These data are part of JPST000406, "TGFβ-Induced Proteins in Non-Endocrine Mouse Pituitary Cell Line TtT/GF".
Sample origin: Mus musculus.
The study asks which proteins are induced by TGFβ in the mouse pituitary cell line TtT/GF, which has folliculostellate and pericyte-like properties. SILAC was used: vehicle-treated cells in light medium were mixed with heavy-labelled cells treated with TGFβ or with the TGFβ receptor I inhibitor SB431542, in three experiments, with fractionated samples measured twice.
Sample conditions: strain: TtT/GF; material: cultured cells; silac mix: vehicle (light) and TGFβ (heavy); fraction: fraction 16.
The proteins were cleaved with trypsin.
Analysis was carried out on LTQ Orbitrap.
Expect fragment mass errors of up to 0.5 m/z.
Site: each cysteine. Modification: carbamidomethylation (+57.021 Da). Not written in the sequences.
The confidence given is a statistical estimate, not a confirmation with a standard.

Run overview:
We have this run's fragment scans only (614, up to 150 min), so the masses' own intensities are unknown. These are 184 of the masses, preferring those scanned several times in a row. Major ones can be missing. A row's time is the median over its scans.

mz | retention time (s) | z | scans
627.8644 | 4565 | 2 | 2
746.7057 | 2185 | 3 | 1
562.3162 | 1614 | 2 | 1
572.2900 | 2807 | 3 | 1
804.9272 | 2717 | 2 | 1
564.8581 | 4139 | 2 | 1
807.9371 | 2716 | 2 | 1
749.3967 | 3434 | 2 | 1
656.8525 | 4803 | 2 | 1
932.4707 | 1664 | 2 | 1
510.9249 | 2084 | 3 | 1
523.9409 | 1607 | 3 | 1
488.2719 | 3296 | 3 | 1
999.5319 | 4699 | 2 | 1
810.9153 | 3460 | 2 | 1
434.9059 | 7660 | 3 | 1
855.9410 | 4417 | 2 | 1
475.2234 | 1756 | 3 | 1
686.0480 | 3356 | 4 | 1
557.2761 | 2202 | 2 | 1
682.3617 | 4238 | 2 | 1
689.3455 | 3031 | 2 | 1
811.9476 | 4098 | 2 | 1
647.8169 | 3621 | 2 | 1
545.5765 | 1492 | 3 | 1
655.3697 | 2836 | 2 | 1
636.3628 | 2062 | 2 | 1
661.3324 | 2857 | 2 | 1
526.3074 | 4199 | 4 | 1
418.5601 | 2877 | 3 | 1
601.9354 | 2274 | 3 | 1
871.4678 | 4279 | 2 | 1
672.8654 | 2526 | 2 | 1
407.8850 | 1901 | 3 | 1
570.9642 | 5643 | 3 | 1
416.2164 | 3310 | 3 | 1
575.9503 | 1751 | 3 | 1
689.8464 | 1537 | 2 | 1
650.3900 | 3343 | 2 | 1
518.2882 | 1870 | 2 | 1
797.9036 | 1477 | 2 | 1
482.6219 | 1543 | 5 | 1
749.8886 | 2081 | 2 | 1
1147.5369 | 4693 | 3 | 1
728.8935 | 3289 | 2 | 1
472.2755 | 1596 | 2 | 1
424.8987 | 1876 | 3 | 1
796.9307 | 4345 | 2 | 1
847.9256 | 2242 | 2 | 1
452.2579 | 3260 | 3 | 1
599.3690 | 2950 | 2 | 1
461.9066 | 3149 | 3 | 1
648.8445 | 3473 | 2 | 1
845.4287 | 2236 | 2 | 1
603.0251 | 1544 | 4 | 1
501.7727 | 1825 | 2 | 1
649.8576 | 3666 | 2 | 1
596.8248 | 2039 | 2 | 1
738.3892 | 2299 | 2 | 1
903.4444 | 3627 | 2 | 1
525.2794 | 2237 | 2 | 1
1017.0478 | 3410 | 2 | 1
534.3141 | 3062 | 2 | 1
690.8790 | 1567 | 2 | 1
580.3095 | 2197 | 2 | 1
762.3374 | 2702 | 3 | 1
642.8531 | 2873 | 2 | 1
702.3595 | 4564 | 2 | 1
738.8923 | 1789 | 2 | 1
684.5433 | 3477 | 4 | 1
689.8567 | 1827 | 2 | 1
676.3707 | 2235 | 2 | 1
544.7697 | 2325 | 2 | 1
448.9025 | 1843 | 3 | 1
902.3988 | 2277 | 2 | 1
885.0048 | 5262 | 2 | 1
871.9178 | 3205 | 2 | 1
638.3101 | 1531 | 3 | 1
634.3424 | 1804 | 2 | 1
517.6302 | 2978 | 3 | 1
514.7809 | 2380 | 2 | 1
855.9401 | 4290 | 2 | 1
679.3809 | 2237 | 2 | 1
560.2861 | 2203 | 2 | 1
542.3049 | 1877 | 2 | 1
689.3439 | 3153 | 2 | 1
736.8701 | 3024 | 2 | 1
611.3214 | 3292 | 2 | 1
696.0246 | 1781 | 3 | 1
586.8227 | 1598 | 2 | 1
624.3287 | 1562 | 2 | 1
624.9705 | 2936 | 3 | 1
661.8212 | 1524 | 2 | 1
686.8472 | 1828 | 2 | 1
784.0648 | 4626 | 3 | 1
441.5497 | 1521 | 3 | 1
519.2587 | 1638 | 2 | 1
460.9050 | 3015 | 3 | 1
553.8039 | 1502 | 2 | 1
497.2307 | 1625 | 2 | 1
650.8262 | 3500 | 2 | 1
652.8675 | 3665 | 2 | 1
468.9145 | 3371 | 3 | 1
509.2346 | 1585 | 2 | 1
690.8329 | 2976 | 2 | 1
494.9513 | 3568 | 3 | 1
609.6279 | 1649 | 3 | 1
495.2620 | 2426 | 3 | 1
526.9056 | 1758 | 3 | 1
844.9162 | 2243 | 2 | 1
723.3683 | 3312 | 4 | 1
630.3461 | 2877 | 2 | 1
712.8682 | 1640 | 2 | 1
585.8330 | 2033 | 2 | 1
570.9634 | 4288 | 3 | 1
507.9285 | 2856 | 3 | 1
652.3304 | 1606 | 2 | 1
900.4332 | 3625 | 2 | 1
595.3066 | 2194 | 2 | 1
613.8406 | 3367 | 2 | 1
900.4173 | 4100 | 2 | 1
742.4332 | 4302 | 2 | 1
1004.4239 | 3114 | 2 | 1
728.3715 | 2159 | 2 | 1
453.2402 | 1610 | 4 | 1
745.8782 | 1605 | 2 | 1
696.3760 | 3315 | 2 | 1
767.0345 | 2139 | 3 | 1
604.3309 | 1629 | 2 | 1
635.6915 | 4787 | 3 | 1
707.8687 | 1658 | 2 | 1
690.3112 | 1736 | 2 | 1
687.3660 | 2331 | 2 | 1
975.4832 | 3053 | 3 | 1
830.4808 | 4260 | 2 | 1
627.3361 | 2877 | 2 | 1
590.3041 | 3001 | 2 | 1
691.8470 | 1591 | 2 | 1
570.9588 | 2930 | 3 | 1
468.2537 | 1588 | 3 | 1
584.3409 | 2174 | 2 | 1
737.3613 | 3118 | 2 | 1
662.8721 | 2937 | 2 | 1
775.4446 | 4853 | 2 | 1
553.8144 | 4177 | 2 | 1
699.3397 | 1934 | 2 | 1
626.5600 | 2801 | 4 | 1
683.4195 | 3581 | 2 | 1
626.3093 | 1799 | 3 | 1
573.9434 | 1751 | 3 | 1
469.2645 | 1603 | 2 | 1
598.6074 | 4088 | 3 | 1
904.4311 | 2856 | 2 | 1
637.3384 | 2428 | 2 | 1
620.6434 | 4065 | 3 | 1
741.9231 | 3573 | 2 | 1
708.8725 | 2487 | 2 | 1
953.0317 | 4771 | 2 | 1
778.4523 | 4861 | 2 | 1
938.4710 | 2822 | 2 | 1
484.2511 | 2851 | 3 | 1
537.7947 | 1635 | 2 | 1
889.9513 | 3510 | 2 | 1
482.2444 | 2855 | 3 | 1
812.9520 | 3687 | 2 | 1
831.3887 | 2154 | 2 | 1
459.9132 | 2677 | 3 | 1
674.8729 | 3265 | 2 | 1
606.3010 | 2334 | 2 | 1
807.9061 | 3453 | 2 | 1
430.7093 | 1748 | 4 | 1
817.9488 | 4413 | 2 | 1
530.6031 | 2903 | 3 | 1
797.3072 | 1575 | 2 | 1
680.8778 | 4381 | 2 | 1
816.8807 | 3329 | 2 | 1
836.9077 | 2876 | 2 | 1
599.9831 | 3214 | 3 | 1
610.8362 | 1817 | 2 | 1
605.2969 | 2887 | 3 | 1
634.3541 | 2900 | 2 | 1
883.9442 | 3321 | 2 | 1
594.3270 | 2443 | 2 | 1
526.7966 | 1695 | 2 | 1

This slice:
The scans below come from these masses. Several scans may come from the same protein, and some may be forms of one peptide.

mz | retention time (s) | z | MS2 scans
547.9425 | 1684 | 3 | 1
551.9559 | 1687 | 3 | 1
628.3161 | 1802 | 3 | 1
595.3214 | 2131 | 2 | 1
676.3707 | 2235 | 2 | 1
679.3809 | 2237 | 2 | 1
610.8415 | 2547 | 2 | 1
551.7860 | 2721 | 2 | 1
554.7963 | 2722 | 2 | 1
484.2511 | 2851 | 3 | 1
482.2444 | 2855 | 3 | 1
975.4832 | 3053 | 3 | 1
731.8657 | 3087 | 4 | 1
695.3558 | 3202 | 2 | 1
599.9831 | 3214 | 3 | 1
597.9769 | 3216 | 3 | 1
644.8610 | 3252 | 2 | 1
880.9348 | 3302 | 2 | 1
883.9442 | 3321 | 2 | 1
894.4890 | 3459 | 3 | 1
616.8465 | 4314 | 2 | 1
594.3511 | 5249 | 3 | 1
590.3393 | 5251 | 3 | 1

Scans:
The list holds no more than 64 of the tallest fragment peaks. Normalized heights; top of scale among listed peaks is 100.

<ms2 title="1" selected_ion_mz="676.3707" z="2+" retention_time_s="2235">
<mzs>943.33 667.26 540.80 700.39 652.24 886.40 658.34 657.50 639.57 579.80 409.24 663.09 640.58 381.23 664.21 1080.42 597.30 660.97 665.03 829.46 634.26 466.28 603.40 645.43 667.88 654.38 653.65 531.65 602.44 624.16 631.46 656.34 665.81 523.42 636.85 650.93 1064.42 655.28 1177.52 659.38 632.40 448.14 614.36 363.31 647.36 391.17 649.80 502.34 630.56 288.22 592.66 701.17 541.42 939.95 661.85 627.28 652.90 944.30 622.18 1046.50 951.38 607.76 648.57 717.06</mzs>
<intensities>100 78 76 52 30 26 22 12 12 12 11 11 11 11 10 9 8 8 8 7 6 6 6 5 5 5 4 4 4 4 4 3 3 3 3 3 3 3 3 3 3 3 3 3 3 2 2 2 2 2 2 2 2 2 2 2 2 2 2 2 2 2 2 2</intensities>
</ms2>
Fragment matches:
* 288.22 = y2
* 381.23 = a4
* 391.17 = b4-H2O
* 409.24 = b4
* 448.14 = b5-H2O
* 466.28 = b5
* 502.34 = y4
* 540.80 = y10++
* 597.30 = y11++
* 603.40 = y5
* 634.26 = b7-H2O
* 652.24 = b7
* 667.26 = prec-H2O++
* 700.39 = y6
* 829.46 = y7
* 886.40 = y8
* 943.33 = y9
* 944.30 = y9 iso1
* 951.38 = b10
* 1046.50 = b11-H2O
* 1064.42 = b11
* 1080.42 = y10
* 1177.52 = b12
Best hit: ASLHGGEPTTIIR
Est. probability: 99%
Source protein: Nidogen-1 (Nid1, P10493)

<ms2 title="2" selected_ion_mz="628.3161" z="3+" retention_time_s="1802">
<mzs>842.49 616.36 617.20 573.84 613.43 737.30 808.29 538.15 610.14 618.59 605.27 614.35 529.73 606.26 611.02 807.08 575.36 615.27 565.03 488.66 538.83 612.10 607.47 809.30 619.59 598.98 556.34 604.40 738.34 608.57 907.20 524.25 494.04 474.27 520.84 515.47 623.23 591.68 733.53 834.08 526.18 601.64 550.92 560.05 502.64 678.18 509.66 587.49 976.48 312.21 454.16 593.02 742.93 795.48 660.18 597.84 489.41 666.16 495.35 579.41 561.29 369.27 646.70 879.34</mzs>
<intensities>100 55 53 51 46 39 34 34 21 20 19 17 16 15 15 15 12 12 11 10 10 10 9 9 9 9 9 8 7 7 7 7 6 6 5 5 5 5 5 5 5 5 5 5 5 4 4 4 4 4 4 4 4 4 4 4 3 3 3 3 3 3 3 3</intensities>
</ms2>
Fragment matches:
* 454.16 = b8++
* 488.66 = y9++
* 526.18 = y4
* 529.73 = b10-NH3++ or b10-H2O++
* 538.15 = b10++
* 565.03 = b11-H2O++
* 573.84 = b11++
* 605.27 = y5-H2O or y11-H2O++
* 623.23 = y5
* 737.30 = y6
* 738.34 = y6 iso1
* 795.48 = b15++
* 807.08 = y14++
* 808.29 = y7
* 809.30 = y7 iso1
* 842.49 = y15++
* 976.48 = y9
Best hit: AQAEQQHNPAANPTMIR(+6.02)
Est. probability: 99%
Source protein: CCR4-NOT transcription complex subunit 1 (Cnot1, Q6ZQ08)

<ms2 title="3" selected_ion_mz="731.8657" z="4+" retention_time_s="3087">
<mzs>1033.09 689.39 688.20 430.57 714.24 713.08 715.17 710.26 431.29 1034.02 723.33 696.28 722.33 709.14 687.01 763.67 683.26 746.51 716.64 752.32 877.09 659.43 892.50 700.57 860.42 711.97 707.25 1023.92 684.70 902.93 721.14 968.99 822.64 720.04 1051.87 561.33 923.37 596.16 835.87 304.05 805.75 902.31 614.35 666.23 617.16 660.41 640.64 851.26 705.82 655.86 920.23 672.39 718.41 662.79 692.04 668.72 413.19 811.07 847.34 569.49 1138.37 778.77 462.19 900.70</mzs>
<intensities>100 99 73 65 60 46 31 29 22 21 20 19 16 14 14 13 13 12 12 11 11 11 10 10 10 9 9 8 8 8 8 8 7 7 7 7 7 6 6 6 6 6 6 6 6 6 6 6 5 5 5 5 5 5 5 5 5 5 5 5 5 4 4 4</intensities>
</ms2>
Fragment matches:
* 430.57 = y8++
* 561.33 = b11++
* 666.23 = y6
* 722.33 = b14++
* 822.64 = b8
* 860.42 = y8
* 877.09 = b17++
* 968.99 = b19++
* 1023.92 = b20-H2O++
* 1033.09 = b20++
Best hit: RPTTPAPTPTTPPQPPDPSQPPPGPMQH
Est. probability: 90%
Source protein: E3 ubiquitin-protein ligase PPP1R11 (Ppp1r11, Q8K1L5)

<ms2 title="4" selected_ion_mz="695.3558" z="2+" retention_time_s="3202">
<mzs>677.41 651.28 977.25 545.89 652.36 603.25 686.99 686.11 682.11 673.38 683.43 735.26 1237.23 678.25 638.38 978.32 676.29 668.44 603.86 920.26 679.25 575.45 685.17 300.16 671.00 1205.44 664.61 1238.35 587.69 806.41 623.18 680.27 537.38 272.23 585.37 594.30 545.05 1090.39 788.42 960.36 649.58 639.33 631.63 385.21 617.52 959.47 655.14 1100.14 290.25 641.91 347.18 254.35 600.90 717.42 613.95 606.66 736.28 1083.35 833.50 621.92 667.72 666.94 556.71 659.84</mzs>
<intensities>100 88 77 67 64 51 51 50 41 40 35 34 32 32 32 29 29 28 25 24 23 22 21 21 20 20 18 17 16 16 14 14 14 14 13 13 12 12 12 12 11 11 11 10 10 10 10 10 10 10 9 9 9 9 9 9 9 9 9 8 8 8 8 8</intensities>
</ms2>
Fragment matches:
* 290.25 = y2
* 300.16 = b3
* 385.21 = a4
* 545.89 = y9++
* 575.45 = y4
* 603.25 = y10++
* 655.14 = b7
* 686.11 = prec-H2O++
* 735.26 = y5
* 736.28 = y5 iso1
* 806.41 = y6
* 920.26 = y7
* 960.36 = y8-NH3
* 977.25 = y8
* 978.32 = y8 iso1
* 1083.35 = b10-NH3
* 1090.39 = y9
* 1205.44 = y10
* 1237.23 = b11
* 1238.35 = b11 iso1
Best hit: IADLGNACWVHK(+6.02)
Est. probability: 99%
Source protein: SRSF protein kinase 1 (Srpk1, O70551) (or a close relative)

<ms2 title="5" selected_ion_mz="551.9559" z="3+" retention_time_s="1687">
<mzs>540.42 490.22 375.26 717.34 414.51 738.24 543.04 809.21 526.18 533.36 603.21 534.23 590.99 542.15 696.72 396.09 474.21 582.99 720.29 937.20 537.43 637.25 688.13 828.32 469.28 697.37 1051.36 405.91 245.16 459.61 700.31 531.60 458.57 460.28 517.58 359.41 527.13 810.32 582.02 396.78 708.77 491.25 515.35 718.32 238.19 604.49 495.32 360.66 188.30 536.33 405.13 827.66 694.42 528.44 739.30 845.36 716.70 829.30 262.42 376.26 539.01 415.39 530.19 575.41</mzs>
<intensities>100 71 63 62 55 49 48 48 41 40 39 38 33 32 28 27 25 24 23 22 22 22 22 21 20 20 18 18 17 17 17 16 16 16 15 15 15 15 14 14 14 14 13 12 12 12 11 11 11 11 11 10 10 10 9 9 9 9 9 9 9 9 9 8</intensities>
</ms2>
Fragment matches:
* 238.19 = y2
* 359.41 = y6++ or b3
* 375.26 = y3
* 376.26 = y3 iso1
* 405.13 = b7++
* 458.57 = y8++
* 460.28 = b8-H2O++
* 469.28 = b8++
* 474.21 = b4
* 490.22 = y4
* 491.25 = y4 iso1
* 526.18 = b9++
* 582.99 = b10++
* 590.99 = y10++
* 603.21 = y5
* 637.25 = b5
* 696.72 = y12++
* 708.77 = b12++
* 717.34 = y6
* 718.32 = y6 iso1
* 720.29 = b6-H2O
* 738.24 = b6
* 739.30 = b6 iso1
* 809.21 = b7
* 810.32 = b7 iso1
* 845.36 = y7
* 1051.36 = b9
Best hit: VR(+6.02)PDYTAQNLDHGR(+6.02)
Est. probability: 99%
Source protein: Small ribosomal subunit protein mS34 (Mrps34, Q9JIK9)

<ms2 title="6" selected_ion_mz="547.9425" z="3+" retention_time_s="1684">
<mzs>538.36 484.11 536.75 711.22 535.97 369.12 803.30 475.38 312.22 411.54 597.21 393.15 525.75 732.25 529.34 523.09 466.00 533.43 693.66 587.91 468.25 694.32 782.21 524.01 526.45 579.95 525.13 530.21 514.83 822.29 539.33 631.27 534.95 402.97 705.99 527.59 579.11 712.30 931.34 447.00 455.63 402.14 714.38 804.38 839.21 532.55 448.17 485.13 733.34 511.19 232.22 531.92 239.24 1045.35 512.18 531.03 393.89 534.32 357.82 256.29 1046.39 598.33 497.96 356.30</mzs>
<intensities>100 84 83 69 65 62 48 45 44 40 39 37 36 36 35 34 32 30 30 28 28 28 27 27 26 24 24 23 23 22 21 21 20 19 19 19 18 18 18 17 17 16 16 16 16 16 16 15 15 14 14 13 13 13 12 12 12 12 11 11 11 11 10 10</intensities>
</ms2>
Fragment matches:
* 356.30 = y6++
* 369.12 = y3
* 393.15 = b7-H2O++
* 402.14 = b7++
* 455.63 = y8++
* 466.00 = b8++
* 468.25 = b4
* 484.11 = y4
* 485.13 = y4 iso1
* 523.09 = b9++
* 579.95 = b10++
* 587.91 = y10++
* 597.21 = y5
* 598.33 = y5 iso1
* 631.27 = b5
* 693.66 = y12++
* 705.99 = b12++
* 711.22 = y6
* 712.30 = y6 iso1
* 732.25 = b6
* 733.34 = b6 iso1
* 803.30 = b7
* 804.38 = b7 iso1
* 822.29 = y7-NH3
* 931.34 = b8
* 1045.35 = b9
Best hit: VRPDYTAQNLDHGR
Est. probability: 99%
Source protein: Small ribosomal subunit protein mS34 (Mrps34, Q9JIK9)

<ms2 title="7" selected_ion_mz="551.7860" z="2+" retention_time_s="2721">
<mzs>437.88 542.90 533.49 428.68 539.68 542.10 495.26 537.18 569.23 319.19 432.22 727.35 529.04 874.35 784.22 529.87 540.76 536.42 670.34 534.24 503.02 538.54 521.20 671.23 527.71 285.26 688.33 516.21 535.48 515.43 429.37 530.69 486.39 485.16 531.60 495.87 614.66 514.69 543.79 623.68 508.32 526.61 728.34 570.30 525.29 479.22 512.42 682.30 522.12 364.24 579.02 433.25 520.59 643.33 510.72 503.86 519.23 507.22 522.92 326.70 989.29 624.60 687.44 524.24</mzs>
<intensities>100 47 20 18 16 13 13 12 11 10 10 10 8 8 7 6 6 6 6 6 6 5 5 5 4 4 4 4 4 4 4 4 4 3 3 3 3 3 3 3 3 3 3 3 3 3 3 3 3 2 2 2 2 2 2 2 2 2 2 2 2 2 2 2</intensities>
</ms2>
Fragment matches:
* 319.19 = y3
* 428.68 = y8-H2O++
* 432.22 = y4
* 437.88 = y8++
* 495.26 = y9++
* 516.21 = b5-H2O
* 534.24 = b5
* 542.90 = prec-H2O++
* 569.23 = y5
* 570.30 = y5 iso1
* 643.33 = a6
* 670.34 = y6
* 727.35 = y7
* 728.34 = y7 iso1
* 874.35 = y8
Best hit: IDFGTHISGR
Est. probability: 99%
Source protein: Methionine aminopeptidase 2 (Metap2, O08663)

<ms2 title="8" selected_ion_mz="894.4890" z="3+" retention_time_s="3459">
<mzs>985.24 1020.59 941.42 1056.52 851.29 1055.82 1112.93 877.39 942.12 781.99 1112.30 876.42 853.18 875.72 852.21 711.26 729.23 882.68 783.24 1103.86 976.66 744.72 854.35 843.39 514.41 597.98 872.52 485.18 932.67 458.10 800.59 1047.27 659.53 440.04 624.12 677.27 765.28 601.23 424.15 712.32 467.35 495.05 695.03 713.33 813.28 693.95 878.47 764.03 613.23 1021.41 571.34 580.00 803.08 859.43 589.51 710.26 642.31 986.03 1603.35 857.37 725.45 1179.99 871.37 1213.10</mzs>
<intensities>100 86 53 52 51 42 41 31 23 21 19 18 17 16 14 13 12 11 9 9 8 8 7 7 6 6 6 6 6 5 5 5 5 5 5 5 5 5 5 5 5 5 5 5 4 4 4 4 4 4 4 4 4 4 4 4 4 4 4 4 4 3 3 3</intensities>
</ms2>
Fragment matches:
* 424.15 = y4
* 458.10 = b5
* 571.34 = b6
* 642.31 = b7
* 871.37 = b10
* 875.72 = b17++ or y26+++
* 941.42 = y18++
* 985.24 = y19++
* 1020.59 = y20++
* 1056.52 = y21++
* 1103.86 = y22-H2O++
* 1112.93 = y22++
Best hit: GAESILAASAPPQHQER(+6.02)PGAVAIGSVR(+6.02)
Est. probability: 90%
Source protein: Ataxin-2-like protein (Atxn2l, Q7TQH0)

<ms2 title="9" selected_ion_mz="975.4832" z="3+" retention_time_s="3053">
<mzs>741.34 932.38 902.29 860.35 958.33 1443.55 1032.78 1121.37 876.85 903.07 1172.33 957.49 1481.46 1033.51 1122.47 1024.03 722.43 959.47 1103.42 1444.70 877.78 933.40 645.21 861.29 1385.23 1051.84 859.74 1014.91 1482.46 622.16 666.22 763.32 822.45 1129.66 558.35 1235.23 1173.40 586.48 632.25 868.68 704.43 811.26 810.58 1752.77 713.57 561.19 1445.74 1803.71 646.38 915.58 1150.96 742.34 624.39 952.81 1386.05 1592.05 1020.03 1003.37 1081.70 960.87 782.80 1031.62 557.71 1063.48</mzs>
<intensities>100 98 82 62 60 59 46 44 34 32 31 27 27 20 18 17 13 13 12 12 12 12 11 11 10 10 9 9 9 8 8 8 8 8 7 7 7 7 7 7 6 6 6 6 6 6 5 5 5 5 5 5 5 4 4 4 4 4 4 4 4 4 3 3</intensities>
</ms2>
Same neutral mass as scan 3, in a different charge state. Shared peaks include scan 3's b11++, b14++, b17++, b20++, y6 and y8.
Fragment matches:
* 561.19 = b11++
* 666.22 = y6
* 722.43 = b14++
* 741.34 = y14++
* 763.32 = y7
* 860.35 = y8
* 861.29 = y8 iso1
* 876.85 = b17++
* 902.29 = y17++
* 952.81 = y18++
* 1024.03 = b20-H2O++
* 1032.78 = b20++
* 1051.84 = y20++
* 1103.42 = b11-H2O
* 1121.37 = b11
* 1122.47 = b11 iso1
* 1150.96 = y22++
* 1172.33 = y11
* 1173.40 = y11 iso1
* 1385.23 = b27++
* 1443.55 = b14
* 1444.70 = b14 iso1
* 1481.46 = y14
* 1482.46 = y14 iso1
* 1752.77 = b17
* 1803.71 = y17
Best hit: RPTTPAPTPTTPPQPPDPSQPPPGPMQH
Est. probability: 90%
Source protein: E3 ubiquitin-protein ligase PPP1R11 (Ppp1r11, Q8K1L5)

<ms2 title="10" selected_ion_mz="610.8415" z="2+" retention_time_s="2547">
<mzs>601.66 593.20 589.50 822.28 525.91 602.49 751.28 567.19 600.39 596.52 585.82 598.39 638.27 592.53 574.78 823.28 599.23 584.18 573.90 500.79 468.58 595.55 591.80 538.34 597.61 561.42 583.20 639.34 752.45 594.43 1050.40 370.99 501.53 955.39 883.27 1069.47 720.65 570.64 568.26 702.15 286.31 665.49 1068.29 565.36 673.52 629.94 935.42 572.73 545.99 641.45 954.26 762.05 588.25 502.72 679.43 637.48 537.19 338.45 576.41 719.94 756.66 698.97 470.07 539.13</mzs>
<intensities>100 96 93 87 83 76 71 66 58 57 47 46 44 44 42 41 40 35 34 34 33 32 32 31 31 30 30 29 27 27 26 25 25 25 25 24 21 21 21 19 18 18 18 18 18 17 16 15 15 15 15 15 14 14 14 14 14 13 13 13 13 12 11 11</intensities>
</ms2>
Fragment matches:
* 370.99 = a4
* 470.07 = b5
* 525.91 = y9++
* 561.42 = y10++
* 583.20 = b6
* 601.66 = prec-H2O++
* 638.27 = y5
* 702.15 = b7-H2O
* 751.28 = y6
* 752.45 = y6 iso1
* 822.28 = y7
* 823.28 = y7 iso1
* 883.27 = b8
* 935.42 = y8
* 954.26 = b9
* 1050.40 = y9
* 1068.29 = b10
Best hit: VADIALHYANK(+6.02)
Est. probability: 99%
Source protein: T-complex protein 1 subunit theta (Cct8, P42932)

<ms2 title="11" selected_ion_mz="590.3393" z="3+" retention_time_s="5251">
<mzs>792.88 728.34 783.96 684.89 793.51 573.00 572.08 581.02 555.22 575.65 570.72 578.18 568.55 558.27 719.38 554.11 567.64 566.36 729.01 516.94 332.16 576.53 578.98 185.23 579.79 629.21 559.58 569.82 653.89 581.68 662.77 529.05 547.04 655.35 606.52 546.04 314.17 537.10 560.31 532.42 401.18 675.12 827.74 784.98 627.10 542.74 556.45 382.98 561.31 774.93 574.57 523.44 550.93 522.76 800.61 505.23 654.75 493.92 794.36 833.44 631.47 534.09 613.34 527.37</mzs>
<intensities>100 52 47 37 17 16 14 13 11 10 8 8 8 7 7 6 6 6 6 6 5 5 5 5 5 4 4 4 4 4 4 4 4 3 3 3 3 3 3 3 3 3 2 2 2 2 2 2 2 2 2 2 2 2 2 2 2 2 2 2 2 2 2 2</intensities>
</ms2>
Fragment matches:
* 185.23 = b2
* 332.16 = y4
* 401.18 = b4
* 558.27 = y6
* 570.72 = b10++
* 572.08 = y11++
* 684.89 = y13++
* 728.34 = y14++
* 783.96 = y15-H2O++
* 792.88 = y15++
Best hit: ALESPERPFLAILGGAK
Est. probability: 98%
Source protein: Phosphoglycerate kinase 1 (Pgk1, P09411)

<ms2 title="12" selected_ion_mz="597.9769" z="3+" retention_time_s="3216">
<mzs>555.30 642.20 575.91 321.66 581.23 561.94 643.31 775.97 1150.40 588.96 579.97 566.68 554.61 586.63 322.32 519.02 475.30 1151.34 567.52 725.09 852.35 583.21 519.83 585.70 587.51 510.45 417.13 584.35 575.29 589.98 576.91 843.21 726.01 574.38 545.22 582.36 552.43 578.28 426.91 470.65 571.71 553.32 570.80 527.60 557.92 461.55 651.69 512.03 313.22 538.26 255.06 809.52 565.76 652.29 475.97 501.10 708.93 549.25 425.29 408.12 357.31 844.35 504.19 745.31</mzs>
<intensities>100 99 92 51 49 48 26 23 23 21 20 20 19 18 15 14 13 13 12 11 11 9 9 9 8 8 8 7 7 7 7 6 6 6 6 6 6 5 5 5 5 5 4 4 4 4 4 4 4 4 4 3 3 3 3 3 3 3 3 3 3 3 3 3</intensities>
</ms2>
Fragment matches:
* 321.66 = y5++
* 417.13 = y3
* 470.65 = b9++
* 475.30 = y8++
* 519.02 = b10++
* 545.22 = y4
* 555.30 = y14+++
* 566.68 = b11-H2O++
* 575.91 = b11++
* 642.20 = y5
* 643.31 = y5 iso1
* 651.69 = y11++
* 725.09 = y12++
* 745.31 = b14++
* 775.97 = y13++
* 809.52 = b15++
* 843.21 = b8
* 844.35 = b8 iso1
* 852.35 = y7
* 1150.40 = b11
* 1151.34 = b11 iso1
Best hit: AGLTFSHEPPLPQNQR
Est. probability: 99%
Source protein: Protein MON2 homolog (Mon2, Q80TL7)

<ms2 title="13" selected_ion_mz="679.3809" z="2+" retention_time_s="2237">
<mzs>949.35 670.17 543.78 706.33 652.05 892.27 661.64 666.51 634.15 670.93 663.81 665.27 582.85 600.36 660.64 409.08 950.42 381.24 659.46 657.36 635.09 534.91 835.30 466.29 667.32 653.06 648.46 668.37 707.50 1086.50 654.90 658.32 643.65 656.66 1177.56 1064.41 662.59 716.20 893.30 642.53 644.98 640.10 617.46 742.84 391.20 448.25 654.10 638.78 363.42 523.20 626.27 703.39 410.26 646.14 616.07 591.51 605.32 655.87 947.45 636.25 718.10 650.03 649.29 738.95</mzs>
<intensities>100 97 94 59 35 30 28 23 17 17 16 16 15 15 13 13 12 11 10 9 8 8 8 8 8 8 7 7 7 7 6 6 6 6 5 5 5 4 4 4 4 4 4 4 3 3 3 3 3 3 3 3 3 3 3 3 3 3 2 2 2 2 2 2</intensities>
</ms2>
Relative to scan 1, this peptide measures about 6.02 Da heavier. Shared peaks include that scan's b4, b7, b11 and b12. Shifted by that mass: that scan's y6 to 706.33, y7 to 835.30, y8 to 892.27, y9 to 949.35, y10 to 1086.50.
Fragment matches:
* 409.08 = b4
* 410.26 = b4 iso1
* 523.20 = b6
* 543.78 = y10++
* 600.36 = y11++
* 634.15 = b7-H2O
* 635.09 = b7-H2O iso1
* 643.65 = y12++
* 652.05 = b7
* 653.06 = b7 iso1
* 670.17 = prec-H2O++
* 706.33 = y6
* 707.50 = y6 iso1
* 835.30 = y7
* 892.27 = y8
* 893.30 = y8 iso1
* 949.35 = y9
* 950.42 = y9 iso1
* 1064.41 = b11
* 1086.50 = y10
* 1177.56 = b12
Best hit: ASLHGGEPTTIIR(+6.02)
Est. probability: 99%
Source protein: Nidogen-1 (Nid1, P10493)

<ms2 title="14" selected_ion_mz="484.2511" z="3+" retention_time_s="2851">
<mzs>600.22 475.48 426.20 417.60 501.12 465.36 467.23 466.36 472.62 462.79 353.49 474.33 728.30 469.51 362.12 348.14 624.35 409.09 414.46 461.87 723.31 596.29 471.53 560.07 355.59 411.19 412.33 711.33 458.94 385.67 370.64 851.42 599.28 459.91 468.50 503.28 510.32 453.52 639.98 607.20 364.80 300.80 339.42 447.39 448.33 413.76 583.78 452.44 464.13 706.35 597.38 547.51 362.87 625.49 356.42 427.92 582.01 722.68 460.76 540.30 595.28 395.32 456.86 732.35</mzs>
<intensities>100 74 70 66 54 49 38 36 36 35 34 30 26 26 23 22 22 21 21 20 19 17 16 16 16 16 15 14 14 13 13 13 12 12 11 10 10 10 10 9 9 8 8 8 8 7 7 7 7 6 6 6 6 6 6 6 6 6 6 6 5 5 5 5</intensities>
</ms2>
Fragment matches:
* 300.80 = y5++
* 362.12 = b7++
* 364.80 = y6++
* 414.46 = y7++
* 426.20 = b8++
* 465.36 = y12+++
* 471.53 = y8++
* 475.48 = b9++
* 501.12 = y4
* 510.32 = b5 or b10-H2O++
* 596.29 = y10++
* 600.22 = y5
* 624.35 = b6
* 625.49 = b6 iso1
* 639.98 = y11++
* 723.31 = b7
* 728.30 = y6
* 851.42 = b8
Best hit: GDSHLNVQVSNFK(+6.02)
Est. probability: 99%
Source protein: Protein LYRIC (Mtdh, Q80WJ7)

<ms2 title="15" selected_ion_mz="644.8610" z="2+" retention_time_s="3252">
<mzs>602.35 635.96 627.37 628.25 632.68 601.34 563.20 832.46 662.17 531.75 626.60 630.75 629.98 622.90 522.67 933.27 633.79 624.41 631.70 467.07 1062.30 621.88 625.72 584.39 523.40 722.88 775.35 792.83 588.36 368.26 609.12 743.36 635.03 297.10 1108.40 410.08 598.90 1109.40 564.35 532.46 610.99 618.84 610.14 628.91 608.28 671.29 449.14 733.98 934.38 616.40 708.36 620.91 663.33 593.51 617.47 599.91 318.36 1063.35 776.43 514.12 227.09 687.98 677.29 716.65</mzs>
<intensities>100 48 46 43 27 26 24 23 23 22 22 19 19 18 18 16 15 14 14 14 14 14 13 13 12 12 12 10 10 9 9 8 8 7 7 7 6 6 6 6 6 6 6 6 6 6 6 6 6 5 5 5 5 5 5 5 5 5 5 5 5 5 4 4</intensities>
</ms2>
Fragment matches:
* 227.09 = b2
* 449.14 = y3
* 467.07 = y8++
* 514.12 = b5
* 531.75 = y9++
* 563.20 = y4
* 564.35 = y4 iso1
* 588.36 = y10++
* 609.12 = b6-H2O
* 627.37 = b6
* 635.96 = prec-H2O++
* 662.17 = y5
* 663.33 = y5 iso1
* 708.36 = b7-H2O
* 775.35 = y6
* 776.43 = y6 iso1
* 832.46 = y7
* 933.27 = y8
* 934.38 = y8 iso1
* 1062.30 = y9
* 1063.35 = y9 iso1
* 1108.40 = b10
Best hit: LLETGLVNMHR(+6.02)
Est. probability: 99%
Source protein: Protein MON2 homolog (Mon2, Q80TL7)

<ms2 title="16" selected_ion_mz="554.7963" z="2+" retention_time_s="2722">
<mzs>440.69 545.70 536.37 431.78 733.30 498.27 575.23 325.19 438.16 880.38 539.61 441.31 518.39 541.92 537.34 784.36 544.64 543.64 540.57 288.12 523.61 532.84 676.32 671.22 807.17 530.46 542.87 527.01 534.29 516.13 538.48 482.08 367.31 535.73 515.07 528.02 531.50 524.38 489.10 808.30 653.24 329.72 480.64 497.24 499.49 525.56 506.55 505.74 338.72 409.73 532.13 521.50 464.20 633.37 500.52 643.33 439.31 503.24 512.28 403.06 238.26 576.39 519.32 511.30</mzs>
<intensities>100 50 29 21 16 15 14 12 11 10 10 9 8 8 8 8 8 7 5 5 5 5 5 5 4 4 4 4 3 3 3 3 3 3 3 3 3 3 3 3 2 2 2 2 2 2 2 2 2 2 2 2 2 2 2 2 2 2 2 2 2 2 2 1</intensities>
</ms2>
Relative to scan 7, this peptide measures about 6.02 Da heavier. Recurring here: that scan's b5. Shifted by that mass: scan 7's y3 to 325.19, y4 to 438.16, y5 to 575.23, y6 to 676.32, y7 to 733.30.
Fragment matches:
* 288.12 = y5++
* 325.19 = y3
* 431.78 = y8-H2O++
* 438.16 = y4
* 439.31 = y4 iso1
* 440.69 = y8++
* 498.27 = y9++
* 516.13 = b5-H2O
* 534.29 = b5
* 545.70 = prec-H2O++
* 575.23 = y5
* 576.39 = y5 iso1
* 653.24 = b6-H2O
* 671.22 = b6
* 676.32 = y6
* 733.30 = y7
* 784.36 = b7
* 880.38 = y8
Best hit: IDFGTHISGR(+6.02)
Est. probability: 99%
Source protein: Methionine aminopeptidase 2 (Metap2, O08663)

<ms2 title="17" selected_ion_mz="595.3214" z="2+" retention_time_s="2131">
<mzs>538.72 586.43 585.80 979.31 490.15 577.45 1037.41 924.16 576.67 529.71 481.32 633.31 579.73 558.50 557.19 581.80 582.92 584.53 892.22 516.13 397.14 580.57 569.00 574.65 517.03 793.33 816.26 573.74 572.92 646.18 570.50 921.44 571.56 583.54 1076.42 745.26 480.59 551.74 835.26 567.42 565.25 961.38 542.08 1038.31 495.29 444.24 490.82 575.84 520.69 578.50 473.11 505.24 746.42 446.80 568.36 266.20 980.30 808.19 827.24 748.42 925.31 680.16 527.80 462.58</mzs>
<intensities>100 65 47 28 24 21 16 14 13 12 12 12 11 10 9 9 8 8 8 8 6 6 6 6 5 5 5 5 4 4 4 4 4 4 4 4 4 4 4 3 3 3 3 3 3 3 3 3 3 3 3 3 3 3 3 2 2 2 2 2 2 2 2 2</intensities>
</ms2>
Fragment matches:
* 266.20 = y2
* 397.14 = y3
* 481.32 = y9-H2O++
* 490.15 = y9++
* 529.71 = y10-H2O++
* 538.72 = y10++
* 557.19 = b6
* 586.43 = prec-H2O++
* 633.31 = y5
* 793.33 = b8
* 835.26 = y7
* 961.38 = y9-H2O
* 979.31 = y9
* 980.30 = y9 iso1
* 1037.41 = b10
* 1038.31 = b10 iso1
* 1076.42 = y10
Best hit: LPSGSDHVMLK(+6.02)
Est. probability: 99%
Source protein: Neural cell adhesion molecule 1 (Ncam1, P13595)

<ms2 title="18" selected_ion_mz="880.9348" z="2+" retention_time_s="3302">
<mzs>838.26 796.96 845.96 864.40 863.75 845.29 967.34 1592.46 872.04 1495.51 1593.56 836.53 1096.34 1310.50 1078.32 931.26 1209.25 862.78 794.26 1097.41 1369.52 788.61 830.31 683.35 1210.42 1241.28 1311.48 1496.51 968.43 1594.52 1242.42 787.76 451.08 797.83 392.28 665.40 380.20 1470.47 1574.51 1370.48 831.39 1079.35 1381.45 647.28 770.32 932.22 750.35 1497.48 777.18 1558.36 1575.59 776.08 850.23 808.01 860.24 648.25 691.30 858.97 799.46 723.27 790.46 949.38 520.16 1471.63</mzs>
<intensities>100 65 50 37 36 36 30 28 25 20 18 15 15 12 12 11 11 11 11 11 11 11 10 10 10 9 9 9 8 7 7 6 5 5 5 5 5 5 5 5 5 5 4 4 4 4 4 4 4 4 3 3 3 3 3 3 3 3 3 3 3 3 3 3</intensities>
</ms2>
Fragment matches:
* 380.20 = b4
* 392.28 = y4
* 451.08 = b5
* 520.16 = y5
* 647.28 = b7-H2O
* 683.35 = y6
* 691.30 = y12++
* 777.18 = b8-NH3
* 794.26 = b8
* 796.96 = y14++
* 830.31 = y7
* 831.39 = y7 iso1
* 836.53 = y15-H2O++
* 845.29 = y15++
* 872.04 = prec-H2O++
* 931.26 = b9
* 932.22 = b9 iso1
* 949.38 = y8-H2O
* 967.34 = y8
* 968.43 = y8 iso1
* 1078.32 = b10
* 1096.34 = y9
* 1097.41 = y9 iso1
* 1209.25 = y10
* 1210.42 = y10 iso1
* 1241.28 = b11
* 1242.42 = b11 iso1
* 1310.50 = y11
* 1311.48 = y11 iso1
* 1369.52 = b12
* 1370.48 = b12 iso1
* 1381.45 = y12
* 1470.47 = b13
* 1471.63 = b13 iso1
* 1495.51 = y13
* 1496.51 = y13 iso1
* 1574.51 = y14-H2O
* 1592.46 = y14
* 1593.56 = y14 iso1
Best hit: APPNATLEHFYQTSGK
Est. probability: 99%
Source protein: Ceramide synthase 2 (Cers2, Q924Z4)

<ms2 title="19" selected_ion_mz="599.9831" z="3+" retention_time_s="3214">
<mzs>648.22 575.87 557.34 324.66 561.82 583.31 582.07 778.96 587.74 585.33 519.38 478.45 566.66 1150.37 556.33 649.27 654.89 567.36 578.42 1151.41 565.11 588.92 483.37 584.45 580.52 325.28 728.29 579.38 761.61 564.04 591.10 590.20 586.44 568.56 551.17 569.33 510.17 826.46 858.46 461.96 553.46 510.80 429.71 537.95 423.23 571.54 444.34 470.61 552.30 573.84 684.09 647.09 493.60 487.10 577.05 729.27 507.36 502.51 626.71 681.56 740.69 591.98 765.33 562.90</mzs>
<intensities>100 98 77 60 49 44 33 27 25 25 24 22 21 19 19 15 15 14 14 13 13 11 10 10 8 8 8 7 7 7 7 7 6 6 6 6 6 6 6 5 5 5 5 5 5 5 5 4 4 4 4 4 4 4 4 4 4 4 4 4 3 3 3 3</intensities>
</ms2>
Compared with scan 12, the neutral mass is about 6.02 Da heavier. Shared peaks include that scan's b10++, b11 and b11++. Moved by the same mass, divided by the ion's charge: scan 12's y3 to 423.23, y4 to 551.17, y5 to 648.22, y5++ to 324.66, y7 to 858.46.
Fragment matches:
* 324.66 = y5++
* 423.23 = y3
* 478.45 = y8++
* 519.38 = b10++
* 551.17 = y4
* 557.34 = y14+++
* 575.87 = b11++
* 648.22 = y5
* 649.27 = y5 iso1
* 654.89 = y11++
* 728.29 = y12++
* 761.61 = y6
* 778.96 = y13++
* 858.46 = y7
* 1150.37 = b11
* 1151.41 = b11 iso1
Best hit: AGLTFSHEPPLPQNQR(+6.02)
Est. probability: 99%
Source protein: Protein MON2 homolog (Mon2, Q80TL7)

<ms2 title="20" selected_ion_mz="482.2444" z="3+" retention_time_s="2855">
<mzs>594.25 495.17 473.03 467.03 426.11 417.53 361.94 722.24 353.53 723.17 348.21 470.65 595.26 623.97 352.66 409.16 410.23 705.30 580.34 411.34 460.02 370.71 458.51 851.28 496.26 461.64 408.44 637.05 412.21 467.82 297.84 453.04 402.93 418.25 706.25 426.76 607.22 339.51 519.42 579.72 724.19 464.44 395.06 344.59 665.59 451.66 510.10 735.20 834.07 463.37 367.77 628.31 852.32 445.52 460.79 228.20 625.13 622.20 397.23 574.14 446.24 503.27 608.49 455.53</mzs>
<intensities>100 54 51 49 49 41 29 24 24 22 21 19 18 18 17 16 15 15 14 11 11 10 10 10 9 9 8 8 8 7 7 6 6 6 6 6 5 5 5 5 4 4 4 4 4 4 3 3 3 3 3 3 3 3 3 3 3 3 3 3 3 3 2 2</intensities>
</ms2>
Relative to scan 14, this peptide measures about 6.02 Da lighter. The peaks in common include that scan's b8 and b8++. Moved by the same mass: that scan's y4 to 495.17, y5 to 594.25, y6 to 722.24.
Fragment matches:
* 352.66 = y6-H2O++
* 361.94 = b7++ or y6++
* 426.11 = b8++
* 495.17 = y4
* 496.26 = y4 iso1
* 510.10 = b5
* 594.25 = y5
* 595.26 = y5 iso1
* 722.24 = y6
* 851.28 = b8
* 852.32 = b8 iso1
Best hit: GDSHLNVQVSNFK
Est. probability: 99%
Source protein: Protein LYRIC (Mtdh, Q80WJ7)

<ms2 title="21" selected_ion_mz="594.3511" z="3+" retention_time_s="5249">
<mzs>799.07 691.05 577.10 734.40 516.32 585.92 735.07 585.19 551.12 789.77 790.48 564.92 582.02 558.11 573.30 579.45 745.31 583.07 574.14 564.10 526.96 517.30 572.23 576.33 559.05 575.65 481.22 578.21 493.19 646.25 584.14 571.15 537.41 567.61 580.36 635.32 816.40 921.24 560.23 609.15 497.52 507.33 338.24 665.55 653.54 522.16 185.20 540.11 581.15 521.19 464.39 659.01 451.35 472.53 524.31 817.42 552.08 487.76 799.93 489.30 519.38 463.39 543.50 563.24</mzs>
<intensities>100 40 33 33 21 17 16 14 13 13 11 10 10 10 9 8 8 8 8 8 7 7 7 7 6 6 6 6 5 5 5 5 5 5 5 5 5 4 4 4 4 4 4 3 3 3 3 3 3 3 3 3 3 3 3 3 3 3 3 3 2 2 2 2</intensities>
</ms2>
Relative to scan 11, this peptide measures about 12.04 Da heavier. Shared peaks include scan 11's b2. Shifted by that mass, divided by the ion's charge: that scan's y13++ to 691.05, y14++ to 734.40, y15++ to 799.07.
Fragment matches:
* 185.20 = b2
* 338.24 = y4
* 451.35 = y5
* 564.92 = b10-H2O++ or y16-H2O+++
* 635.32 = y7
* 691.05 = y13++
* 734.40 = y14++
* 799.07 = y15++
Best hit: ALESPER(+6.02)PFLAILGGAK(+6.02)
Est. probability: 99%
Source protein: Phosphoglycerate kinase 1 (Pgk1, P09411)

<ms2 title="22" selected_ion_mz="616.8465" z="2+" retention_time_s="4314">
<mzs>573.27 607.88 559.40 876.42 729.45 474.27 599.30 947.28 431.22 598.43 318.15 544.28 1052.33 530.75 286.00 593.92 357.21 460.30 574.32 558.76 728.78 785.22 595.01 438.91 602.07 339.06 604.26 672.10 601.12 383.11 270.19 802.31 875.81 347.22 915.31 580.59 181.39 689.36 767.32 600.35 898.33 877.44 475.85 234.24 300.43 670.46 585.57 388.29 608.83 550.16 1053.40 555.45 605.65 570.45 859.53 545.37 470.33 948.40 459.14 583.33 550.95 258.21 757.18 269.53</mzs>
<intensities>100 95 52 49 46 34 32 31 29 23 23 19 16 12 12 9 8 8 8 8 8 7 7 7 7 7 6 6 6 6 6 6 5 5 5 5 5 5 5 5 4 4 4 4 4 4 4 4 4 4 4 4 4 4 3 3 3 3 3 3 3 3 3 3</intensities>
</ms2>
Fragment matches:
* 258.21 = a3
* 286.00 = b3
* 318.15 = y2
* 339.06 = b4-H2O
* 357.21 = b4
* 431.22 = y3
* 474.27 = y8++
* 530.75 = y9++
* 544.28 = y4
* 545.37 = y4 iso1
* 559.40 = y10++
* 598.43 = y5-NH3
* 601.12 = b6-NH3
* 607.88 = prec-H2O++
* 689.36 = b7
* 729.45 = y6
* 785.22 = b8-NH3
* 802.31 = b8
* 876.42 = y7
* 877.44 = y7 iso1
* 898.33 = b9-NH3
* 915.31 = b9
* 947.28 = y8
* 948.40 = y8 iso1
* 1052.33 = b10
* 1053.40 = b10 iso1
Best hit: DGLAFNALIHR(+6.02)
Est. probability: 99%
Source protein: Alpha-actinin-4 (Actn4, P57780)

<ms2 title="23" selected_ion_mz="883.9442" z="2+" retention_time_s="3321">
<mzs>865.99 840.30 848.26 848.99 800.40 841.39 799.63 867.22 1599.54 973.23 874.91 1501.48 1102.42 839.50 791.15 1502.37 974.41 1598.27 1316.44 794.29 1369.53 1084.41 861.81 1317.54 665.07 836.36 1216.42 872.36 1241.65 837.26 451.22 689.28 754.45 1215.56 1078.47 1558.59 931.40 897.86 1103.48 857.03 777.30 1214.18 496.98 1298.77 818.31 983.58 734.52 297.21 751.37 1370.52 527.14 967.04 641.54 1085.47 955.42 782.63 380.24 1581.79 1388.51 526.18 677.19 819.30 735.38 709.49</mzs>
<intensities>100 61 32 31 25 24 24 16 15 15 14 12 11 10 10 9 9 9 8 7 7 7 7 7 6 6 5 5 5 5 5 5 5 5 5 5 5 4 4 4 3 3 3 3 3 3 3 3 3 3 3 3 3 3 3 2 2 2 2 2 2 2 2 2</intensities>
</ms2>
Compared with scan 18, the neutral mass is about 6.02 Da heavier. The peaks in common include scan 18's b5, b8, b9 and b10. Moved by the same mass: that scan's y5 to 526.18, y6 to 689.28, y7 to 836.36, y8 to 973.23, y9 to 1102.42.
Fragment matches:
* 451.22 = b5
* 526.18 = y5
* 665.07 = b7
* 689.28 = y6
* 751.37 = y13++
* 777.30 = b8-NH3
* 794.29 = b8
* 799.63 = y14++
* 818.31 = y7-H2O
* 836.36 = y7
* 839.50 = y15-H2O++
* 848.26 = y15++
* 874.91 = prec-H2O++
* 931.40 = b9
* 955.42 = y8-H2O
* 973.23 = y8
* 974.41 = y8 iso1
* 1078.47 = b10
* 1084.41 = y9-H2O
* 1085.47 = y9-H2O iso1
* 1102.42 = y9
* 1103.48 = y9 iso1
* 1215.56 = y10
* 1316.44 = y11
* 1317.54 = y11 iso1
* 1501.48 = y13
* 1502.37 = y13 iso1
Best hit: APPNATLEHFYQTSGK(+6.02)
Est. probability: 99%
Source protein: Ceramide synthase 2 (Cers2, Q924Z4)

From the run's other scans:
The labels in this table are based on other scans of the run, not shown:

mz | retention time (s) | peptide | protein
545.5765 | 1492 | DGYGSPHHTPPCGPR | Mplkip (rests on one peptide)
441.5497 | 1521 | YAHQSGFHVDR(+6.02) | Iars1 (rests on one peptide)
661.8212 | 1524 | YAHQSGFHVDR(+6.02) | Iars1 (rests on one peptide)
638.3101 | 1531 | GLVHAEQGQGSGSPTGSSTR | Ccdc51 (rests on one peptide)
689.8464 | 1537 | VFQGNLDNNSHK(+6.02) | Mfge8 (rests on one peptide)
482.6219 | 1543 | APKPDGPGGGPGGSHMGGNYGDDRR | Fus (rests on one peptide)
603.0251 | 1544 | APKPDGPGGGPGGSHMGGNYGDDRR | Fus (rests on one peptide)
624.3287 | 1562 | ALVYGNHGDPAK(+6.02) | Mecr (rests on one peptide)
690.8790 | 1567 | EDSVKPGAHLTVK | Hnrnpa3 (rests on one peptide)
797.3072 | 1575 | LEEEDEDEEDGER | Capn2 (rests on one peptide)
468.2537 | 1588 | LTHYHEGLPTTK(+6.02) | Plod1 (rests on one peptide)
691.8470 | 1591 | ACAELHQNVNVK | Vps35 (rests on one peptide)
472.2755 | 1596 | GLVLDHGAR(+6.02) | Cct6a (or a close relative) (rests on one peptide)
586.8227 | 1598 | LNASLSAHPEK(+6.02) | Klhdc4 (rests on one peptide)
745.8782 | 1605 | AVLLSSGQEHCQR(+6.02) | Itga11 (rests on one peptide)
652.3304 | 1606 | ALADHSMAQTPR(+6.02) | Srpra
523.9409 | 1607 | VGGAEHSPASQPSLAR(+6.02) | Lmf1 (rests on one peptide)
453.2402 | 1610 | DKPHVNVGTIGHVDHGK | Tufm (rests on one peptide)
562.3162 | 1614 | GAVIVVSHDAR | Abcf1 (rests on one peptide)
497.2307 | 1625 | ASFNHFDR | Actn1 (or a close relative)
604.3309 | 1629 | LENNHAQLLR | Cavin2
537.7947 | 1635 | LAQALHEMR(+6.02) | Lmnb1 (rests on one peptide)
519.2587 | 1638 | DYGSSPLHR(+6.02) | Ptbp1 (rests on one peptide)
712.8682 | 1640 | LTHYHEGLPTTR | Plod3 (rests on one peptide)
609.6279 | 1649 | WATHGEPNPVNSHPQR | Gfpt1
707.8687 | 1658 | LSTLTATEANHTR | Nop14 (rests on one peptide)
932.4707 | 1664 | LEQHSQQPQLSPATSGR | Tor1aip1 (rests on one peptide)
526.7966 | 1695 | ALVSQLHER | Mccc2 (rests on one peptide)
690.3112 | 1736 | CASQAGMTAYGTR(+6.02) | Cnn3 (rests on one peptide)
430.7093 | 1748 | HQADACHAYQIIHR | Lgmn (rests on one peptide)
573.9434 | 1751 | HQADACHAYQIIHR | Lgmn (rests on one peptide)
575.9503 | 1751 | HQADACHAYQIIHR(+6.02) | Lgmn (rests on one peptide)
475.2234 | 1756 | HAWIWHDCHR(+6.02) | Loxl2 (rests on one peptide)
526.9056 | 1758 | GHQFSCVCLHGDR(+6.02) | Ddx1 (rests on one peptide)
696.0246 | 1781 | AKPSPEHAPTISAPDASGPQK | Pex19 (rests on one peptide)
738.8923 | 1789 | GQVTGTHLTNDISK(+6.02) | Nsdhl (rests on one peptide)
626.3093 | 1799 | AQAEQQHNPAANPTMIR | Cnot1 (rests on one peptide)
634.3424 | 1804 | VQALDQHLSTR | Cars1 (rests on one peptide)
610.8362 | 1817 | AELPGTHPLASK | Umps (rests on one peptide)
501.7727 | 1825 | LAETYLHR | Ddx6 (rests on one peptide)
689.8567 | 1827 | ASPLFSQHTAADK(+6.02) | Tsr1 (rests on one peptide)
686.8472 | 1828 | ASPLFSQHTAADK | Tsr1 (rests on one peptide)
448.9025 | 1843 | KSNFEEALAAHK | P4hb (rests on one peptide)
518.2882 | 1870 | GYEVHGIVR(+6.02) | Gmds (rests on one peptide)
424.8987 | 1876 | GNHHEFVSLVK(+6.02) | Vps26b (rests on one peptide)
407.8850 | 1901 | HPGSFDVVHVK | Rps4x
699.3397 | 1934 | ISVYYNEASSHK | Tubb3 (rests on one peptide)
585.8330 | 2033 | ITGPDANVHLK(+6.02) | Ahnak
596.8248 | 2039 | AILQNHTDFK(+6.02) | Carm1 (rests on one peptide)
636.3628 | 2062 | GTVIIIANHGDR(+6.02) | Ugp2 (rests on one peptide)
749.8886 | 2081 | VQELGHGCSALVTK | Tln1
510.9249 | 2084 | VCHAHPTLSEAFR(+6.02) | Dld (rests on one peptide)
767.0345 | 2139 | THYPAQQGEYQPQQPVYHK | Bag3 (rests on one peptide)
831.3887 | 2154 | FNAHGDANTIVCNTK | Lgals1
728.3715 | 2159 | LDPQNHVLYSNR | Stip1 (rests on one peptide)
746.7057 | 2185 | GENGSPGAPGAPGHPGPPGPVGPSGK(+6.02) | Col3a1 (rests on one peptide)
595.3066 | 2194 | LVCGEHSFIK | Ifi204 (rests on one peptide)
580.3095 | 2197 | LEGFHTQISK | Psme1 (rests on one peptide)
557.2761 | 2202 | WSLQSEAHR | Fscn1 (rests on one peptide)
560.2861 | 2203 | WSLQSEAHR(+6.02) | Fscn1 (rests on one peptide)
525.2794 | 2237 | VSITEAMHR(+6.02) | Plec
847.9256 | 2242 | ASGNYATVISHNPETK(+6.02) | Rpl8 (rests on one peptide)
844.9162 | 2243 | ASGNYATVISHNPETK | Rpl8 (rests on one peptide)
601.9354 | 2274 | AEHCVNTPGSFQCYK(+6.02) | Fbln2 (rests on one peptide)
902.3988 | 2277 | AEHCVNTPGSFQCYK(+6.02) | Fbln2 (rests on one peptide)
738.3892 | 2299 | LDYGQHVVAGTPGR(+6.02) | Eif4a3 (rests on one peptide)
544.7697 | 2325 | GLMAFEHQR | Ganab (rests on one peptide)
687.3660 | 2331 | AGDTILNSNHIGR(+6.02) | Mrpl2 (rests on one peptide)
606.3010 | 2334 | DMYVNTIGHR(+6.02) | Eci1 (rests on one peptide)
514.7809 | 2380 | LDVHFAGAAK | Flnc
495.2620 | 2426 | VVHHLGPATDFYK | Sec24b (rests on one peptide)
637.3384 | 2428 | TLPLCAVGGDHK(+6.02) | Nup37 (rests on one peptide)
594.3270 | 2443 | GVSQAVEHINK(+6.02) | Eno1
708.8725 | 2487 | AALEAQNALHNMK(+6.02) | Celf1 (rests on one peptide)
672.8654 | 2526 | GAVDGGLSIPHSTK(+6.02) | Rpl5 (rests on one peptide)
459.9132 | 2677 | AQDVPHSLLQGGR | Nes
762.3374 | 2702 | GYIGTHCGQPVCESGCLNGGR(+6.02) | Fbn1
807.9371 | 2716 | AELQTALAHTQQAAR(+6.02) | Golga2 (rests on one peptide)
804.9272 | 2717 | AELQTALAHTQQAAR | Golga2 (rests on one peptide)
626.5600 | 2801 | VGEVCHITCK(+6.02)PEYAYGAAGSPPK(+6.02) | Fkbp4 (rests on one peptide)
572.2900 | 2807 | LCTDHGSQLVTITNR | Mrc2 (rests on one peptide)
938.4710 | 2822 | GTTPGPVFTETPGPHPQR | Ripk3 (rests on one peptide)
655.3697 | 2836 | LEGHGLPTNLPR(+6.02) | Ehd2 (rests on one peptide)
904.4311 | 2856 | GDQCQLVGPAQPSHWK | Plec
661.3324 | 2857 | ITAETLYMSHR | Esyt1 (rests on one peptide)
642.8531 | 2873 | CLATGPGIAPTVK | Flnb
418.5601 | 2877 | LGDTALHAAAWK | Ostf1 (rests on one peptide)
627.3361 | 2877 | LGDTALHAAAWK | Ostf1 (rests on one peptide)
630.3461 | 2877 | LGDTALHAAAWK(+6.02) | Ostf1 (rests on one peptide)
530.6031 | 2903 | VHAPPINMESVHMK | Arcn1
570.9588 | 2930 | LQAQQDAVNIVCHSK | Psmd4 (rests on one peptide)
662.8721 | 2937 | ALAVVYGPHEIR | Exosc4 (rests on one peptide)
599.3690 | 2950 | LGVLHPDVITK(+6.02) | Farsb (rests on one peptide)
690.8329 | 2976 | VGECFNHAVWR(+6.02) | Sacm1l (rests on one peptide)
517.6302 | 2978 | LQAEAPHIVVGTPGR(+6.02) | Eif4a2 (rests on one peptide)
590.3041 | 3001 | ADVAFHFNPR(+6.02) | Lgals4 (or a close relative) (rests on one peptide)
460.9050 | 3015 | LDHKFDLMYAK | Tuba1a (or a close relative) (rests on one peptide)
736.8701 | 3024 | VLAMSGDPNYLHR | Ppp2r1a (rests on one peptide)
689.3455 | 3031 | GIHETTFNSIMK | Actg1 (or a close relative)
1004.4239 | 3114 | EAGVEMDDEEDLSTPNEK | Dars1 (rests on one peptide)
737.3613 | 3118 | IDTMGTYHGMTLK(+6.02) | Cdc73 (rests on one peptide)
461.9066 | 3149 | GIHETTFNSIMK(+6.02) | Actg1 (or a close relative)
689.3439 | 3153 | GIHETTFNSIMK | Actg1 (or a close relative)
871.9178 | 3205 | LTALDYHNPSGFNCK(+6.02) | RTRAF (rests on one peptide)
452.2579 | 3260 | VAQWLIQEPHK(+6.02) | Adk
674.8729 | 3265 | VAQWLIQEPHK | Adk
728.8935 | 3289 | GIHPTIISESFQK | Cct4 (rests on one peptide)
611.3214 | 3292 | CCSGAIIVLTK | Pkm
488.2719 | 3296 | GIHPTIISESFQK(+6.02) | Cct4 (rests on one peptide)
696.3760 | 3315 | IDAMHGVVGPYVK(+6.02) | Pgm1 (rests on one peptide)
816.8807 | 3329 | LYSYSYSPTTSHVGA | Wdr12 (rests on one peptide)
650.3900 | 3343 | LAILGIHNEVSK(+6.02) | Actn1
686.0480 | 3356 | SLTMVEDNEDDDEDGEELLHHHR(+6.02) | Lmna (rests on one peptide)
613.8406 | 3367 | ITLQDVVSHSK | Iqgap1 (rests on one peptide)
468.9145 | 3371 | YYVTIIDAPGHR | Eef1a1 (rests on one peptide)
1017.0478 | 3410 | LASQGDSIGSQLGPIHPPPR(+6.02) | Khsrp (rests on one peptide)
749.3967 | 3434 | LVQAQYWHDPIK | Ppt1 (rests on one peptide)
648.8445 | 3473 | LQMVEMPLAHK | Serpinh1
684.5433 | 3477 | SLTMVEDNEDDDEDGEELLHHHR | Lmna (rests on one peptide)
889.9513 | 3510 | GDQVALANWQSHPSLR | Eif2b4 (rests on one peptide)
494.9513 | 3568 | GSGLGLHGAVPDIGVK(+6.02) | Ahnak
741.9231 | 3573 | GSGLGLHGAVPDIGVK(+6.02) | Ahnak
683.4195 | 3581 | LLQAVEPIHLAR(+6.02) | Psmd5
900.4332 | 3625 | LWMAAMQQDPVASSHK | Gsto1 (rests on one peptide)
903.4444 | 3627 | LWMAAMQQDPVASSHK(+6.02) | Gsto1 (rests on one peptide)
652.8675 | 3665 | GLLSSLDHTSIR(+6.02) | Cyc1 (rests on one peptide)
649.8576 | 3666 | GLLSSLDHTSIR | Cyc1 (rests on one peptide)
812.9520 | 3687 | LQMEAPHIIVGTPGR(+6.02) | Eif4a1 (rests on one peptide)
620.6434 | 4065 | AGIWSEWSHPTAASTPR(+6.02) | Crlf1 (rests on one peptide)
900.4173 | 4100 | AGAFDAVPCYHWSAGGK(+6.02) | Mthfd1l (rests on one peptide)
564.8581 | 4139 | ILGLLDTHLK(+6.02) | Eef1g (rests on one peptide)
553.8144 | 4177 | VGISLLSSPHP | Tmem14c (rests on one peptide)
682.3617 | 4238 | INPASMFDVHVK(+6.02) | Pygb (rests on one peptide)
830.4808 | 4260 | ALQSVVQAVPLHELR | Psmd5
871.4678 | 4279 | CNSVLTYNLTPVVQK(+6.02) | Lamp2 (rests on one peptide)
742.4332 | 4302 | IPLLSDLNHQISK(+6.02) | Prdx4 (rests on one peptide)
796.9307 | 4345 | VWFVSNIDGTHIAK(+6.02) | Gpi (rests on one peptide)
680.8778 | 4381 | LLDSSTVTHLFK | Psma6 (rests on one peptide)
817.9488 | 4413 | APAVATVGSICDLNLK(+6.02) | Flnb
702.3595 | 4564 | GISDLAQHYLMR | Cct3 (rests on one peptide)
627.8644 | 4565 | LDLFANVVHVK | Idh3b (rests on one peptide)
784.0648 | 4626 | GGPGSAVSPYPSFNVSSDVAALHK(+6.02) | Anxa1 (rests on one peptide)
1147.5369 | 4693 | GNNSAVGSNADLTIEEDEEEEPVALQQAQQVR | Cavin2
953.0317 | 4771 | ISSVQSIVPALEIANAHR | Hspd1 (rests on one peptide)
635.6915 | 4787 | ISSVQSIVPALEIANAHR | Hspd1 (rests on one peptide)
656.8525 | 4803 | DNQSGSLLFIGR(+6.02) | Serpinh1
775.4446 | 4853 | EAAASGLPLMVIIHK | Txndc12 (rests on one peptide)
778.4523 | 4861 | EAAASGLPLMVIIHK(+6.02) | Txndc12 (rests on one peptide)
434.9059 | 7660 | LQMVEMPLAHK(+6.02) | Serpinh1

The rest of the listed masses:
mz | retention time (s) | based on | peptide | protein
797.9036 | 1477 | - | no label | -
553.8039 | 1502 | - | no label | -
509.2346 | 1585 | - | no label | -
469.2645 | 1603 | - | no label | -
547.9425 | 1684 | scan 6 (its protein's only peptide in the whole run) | VRPDYTAQNLDHGR | Mrps34 (rests on one peptide)
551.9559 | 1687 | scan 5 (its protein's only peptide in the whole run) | VR(+6.02)PDYTAQNLDHGR(+6.02) | Mrps34 (rests on one peptide)
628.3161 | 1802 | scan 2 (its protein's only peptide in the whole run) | AQAEQQHNPAANPTMIR(+6.02) | Cnot1 (rests on one peptide)
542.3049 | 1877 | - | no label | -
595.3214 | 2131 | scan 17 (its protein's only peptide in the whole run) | LPSGSDHVMLK(+6.02) | Ncam1 (rests on one peptide)
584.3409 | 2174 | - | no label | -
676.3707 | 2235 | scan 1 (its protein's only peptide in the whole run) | ASLHGGEPTTIIR | Nid1 (rests on one peptide)
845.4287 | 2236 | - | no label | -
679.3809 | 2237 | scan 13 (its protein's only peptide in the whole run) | ASLHGGEPTTIIR(+6.02) | Nid1 (rests on one peptide)
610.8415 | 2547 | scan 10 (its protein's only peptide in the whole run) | VADIALHYANK(+6.02) | Cct8 (rests on one peptide)
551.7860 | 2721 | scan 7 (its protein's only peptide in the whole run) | IDFGTHISGR | Metap2 (rests on one peptide)
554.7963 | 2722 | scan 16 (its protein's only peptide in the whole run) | IDFGTHISGR(+6.02) | Metap2 (rests on one peptide)
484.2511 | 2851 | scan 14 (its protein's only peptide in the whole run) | GDSHLNVQVSNFK(+6.02) | Mtdh (rests on one peptide)
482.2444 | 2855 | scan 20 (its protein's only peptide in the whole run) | GDSHLNVQVSNFK | Mtdh (rests on one peptide)
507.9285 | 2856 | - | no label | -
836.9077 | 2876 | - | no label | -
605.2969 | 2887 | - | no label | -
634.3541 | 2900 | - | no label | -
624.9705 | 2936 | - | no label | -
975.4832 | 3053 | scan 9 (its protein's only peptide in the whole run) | RPTTPAPTPTTPPQPPDPSQPPPGPMQH | Ppp1r11 (rests on one peptide)
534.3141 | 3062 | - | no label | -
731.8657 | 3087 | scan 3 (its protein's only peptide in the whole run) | RPTTPAPTPTTPPQPPDPSQPPPGPMQH | Ppp1r11 (rests on one peptide)
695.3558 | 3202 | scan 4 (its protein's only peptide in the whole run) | IADLGNACWVHK(+6.02) | Srpk1 (or a close relative) (rests on one peptide)
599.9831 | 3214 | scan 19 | AGLTFSHEPPLPQNQR(+6.02) | Mon2
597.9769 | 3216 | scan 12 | AGLTFSHEPPLPQNQR | Mon2
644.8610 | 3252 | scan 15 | LLETGLVNMHR(+6.02) | Mon2
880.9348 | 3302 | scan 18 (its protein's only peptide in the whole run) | APPNATLEHFYQTSGK | Cers2 (rests on one peptide)
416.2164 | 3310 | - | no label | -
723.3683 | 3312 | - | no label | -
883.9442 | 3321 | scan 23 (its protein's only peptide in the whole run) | APPNATLEHFYQTSGK(+6.02) | Cers2 (rests on one peptide)
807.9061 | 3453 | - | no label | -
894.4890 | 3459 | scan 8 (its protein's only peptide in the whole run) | GAESILAASAPPQHQER(+6.02)PGAVAIGSVR(+6.02) | Atxn2l (rests on one peptide)
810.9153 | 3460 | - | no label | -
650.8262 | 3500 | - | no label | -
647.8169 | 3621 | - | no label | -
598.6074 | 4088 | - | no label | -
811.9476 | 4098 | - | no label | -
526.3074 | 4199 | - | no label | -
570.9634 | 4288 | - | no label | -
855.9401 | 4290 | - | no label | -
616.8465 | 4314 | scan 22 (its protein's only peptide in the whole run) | DGLAFNALIHR(+6.02) | Actn4 (rests on one peptide)
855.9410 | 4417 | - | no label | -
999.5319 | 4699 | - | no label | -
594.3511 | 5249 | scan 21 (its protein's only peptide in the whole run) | ALESPER(+6.02)PFLAILGGAK(+6.02) | Pgk1 (rests on one peptide)
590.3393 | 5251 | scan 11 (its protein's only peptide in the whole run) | ALESPERPFLAILGGAK | Pgk1 (rests on one peptide)
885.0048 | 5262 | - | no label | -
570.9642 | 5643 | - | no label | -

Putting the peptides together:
- Scans 12, 15 and 19: 2 peptides of Protein MON2 homolog (Mon2, Q80TL7). These scans cover residues 795-805 and 843-858 of its 1715 residues.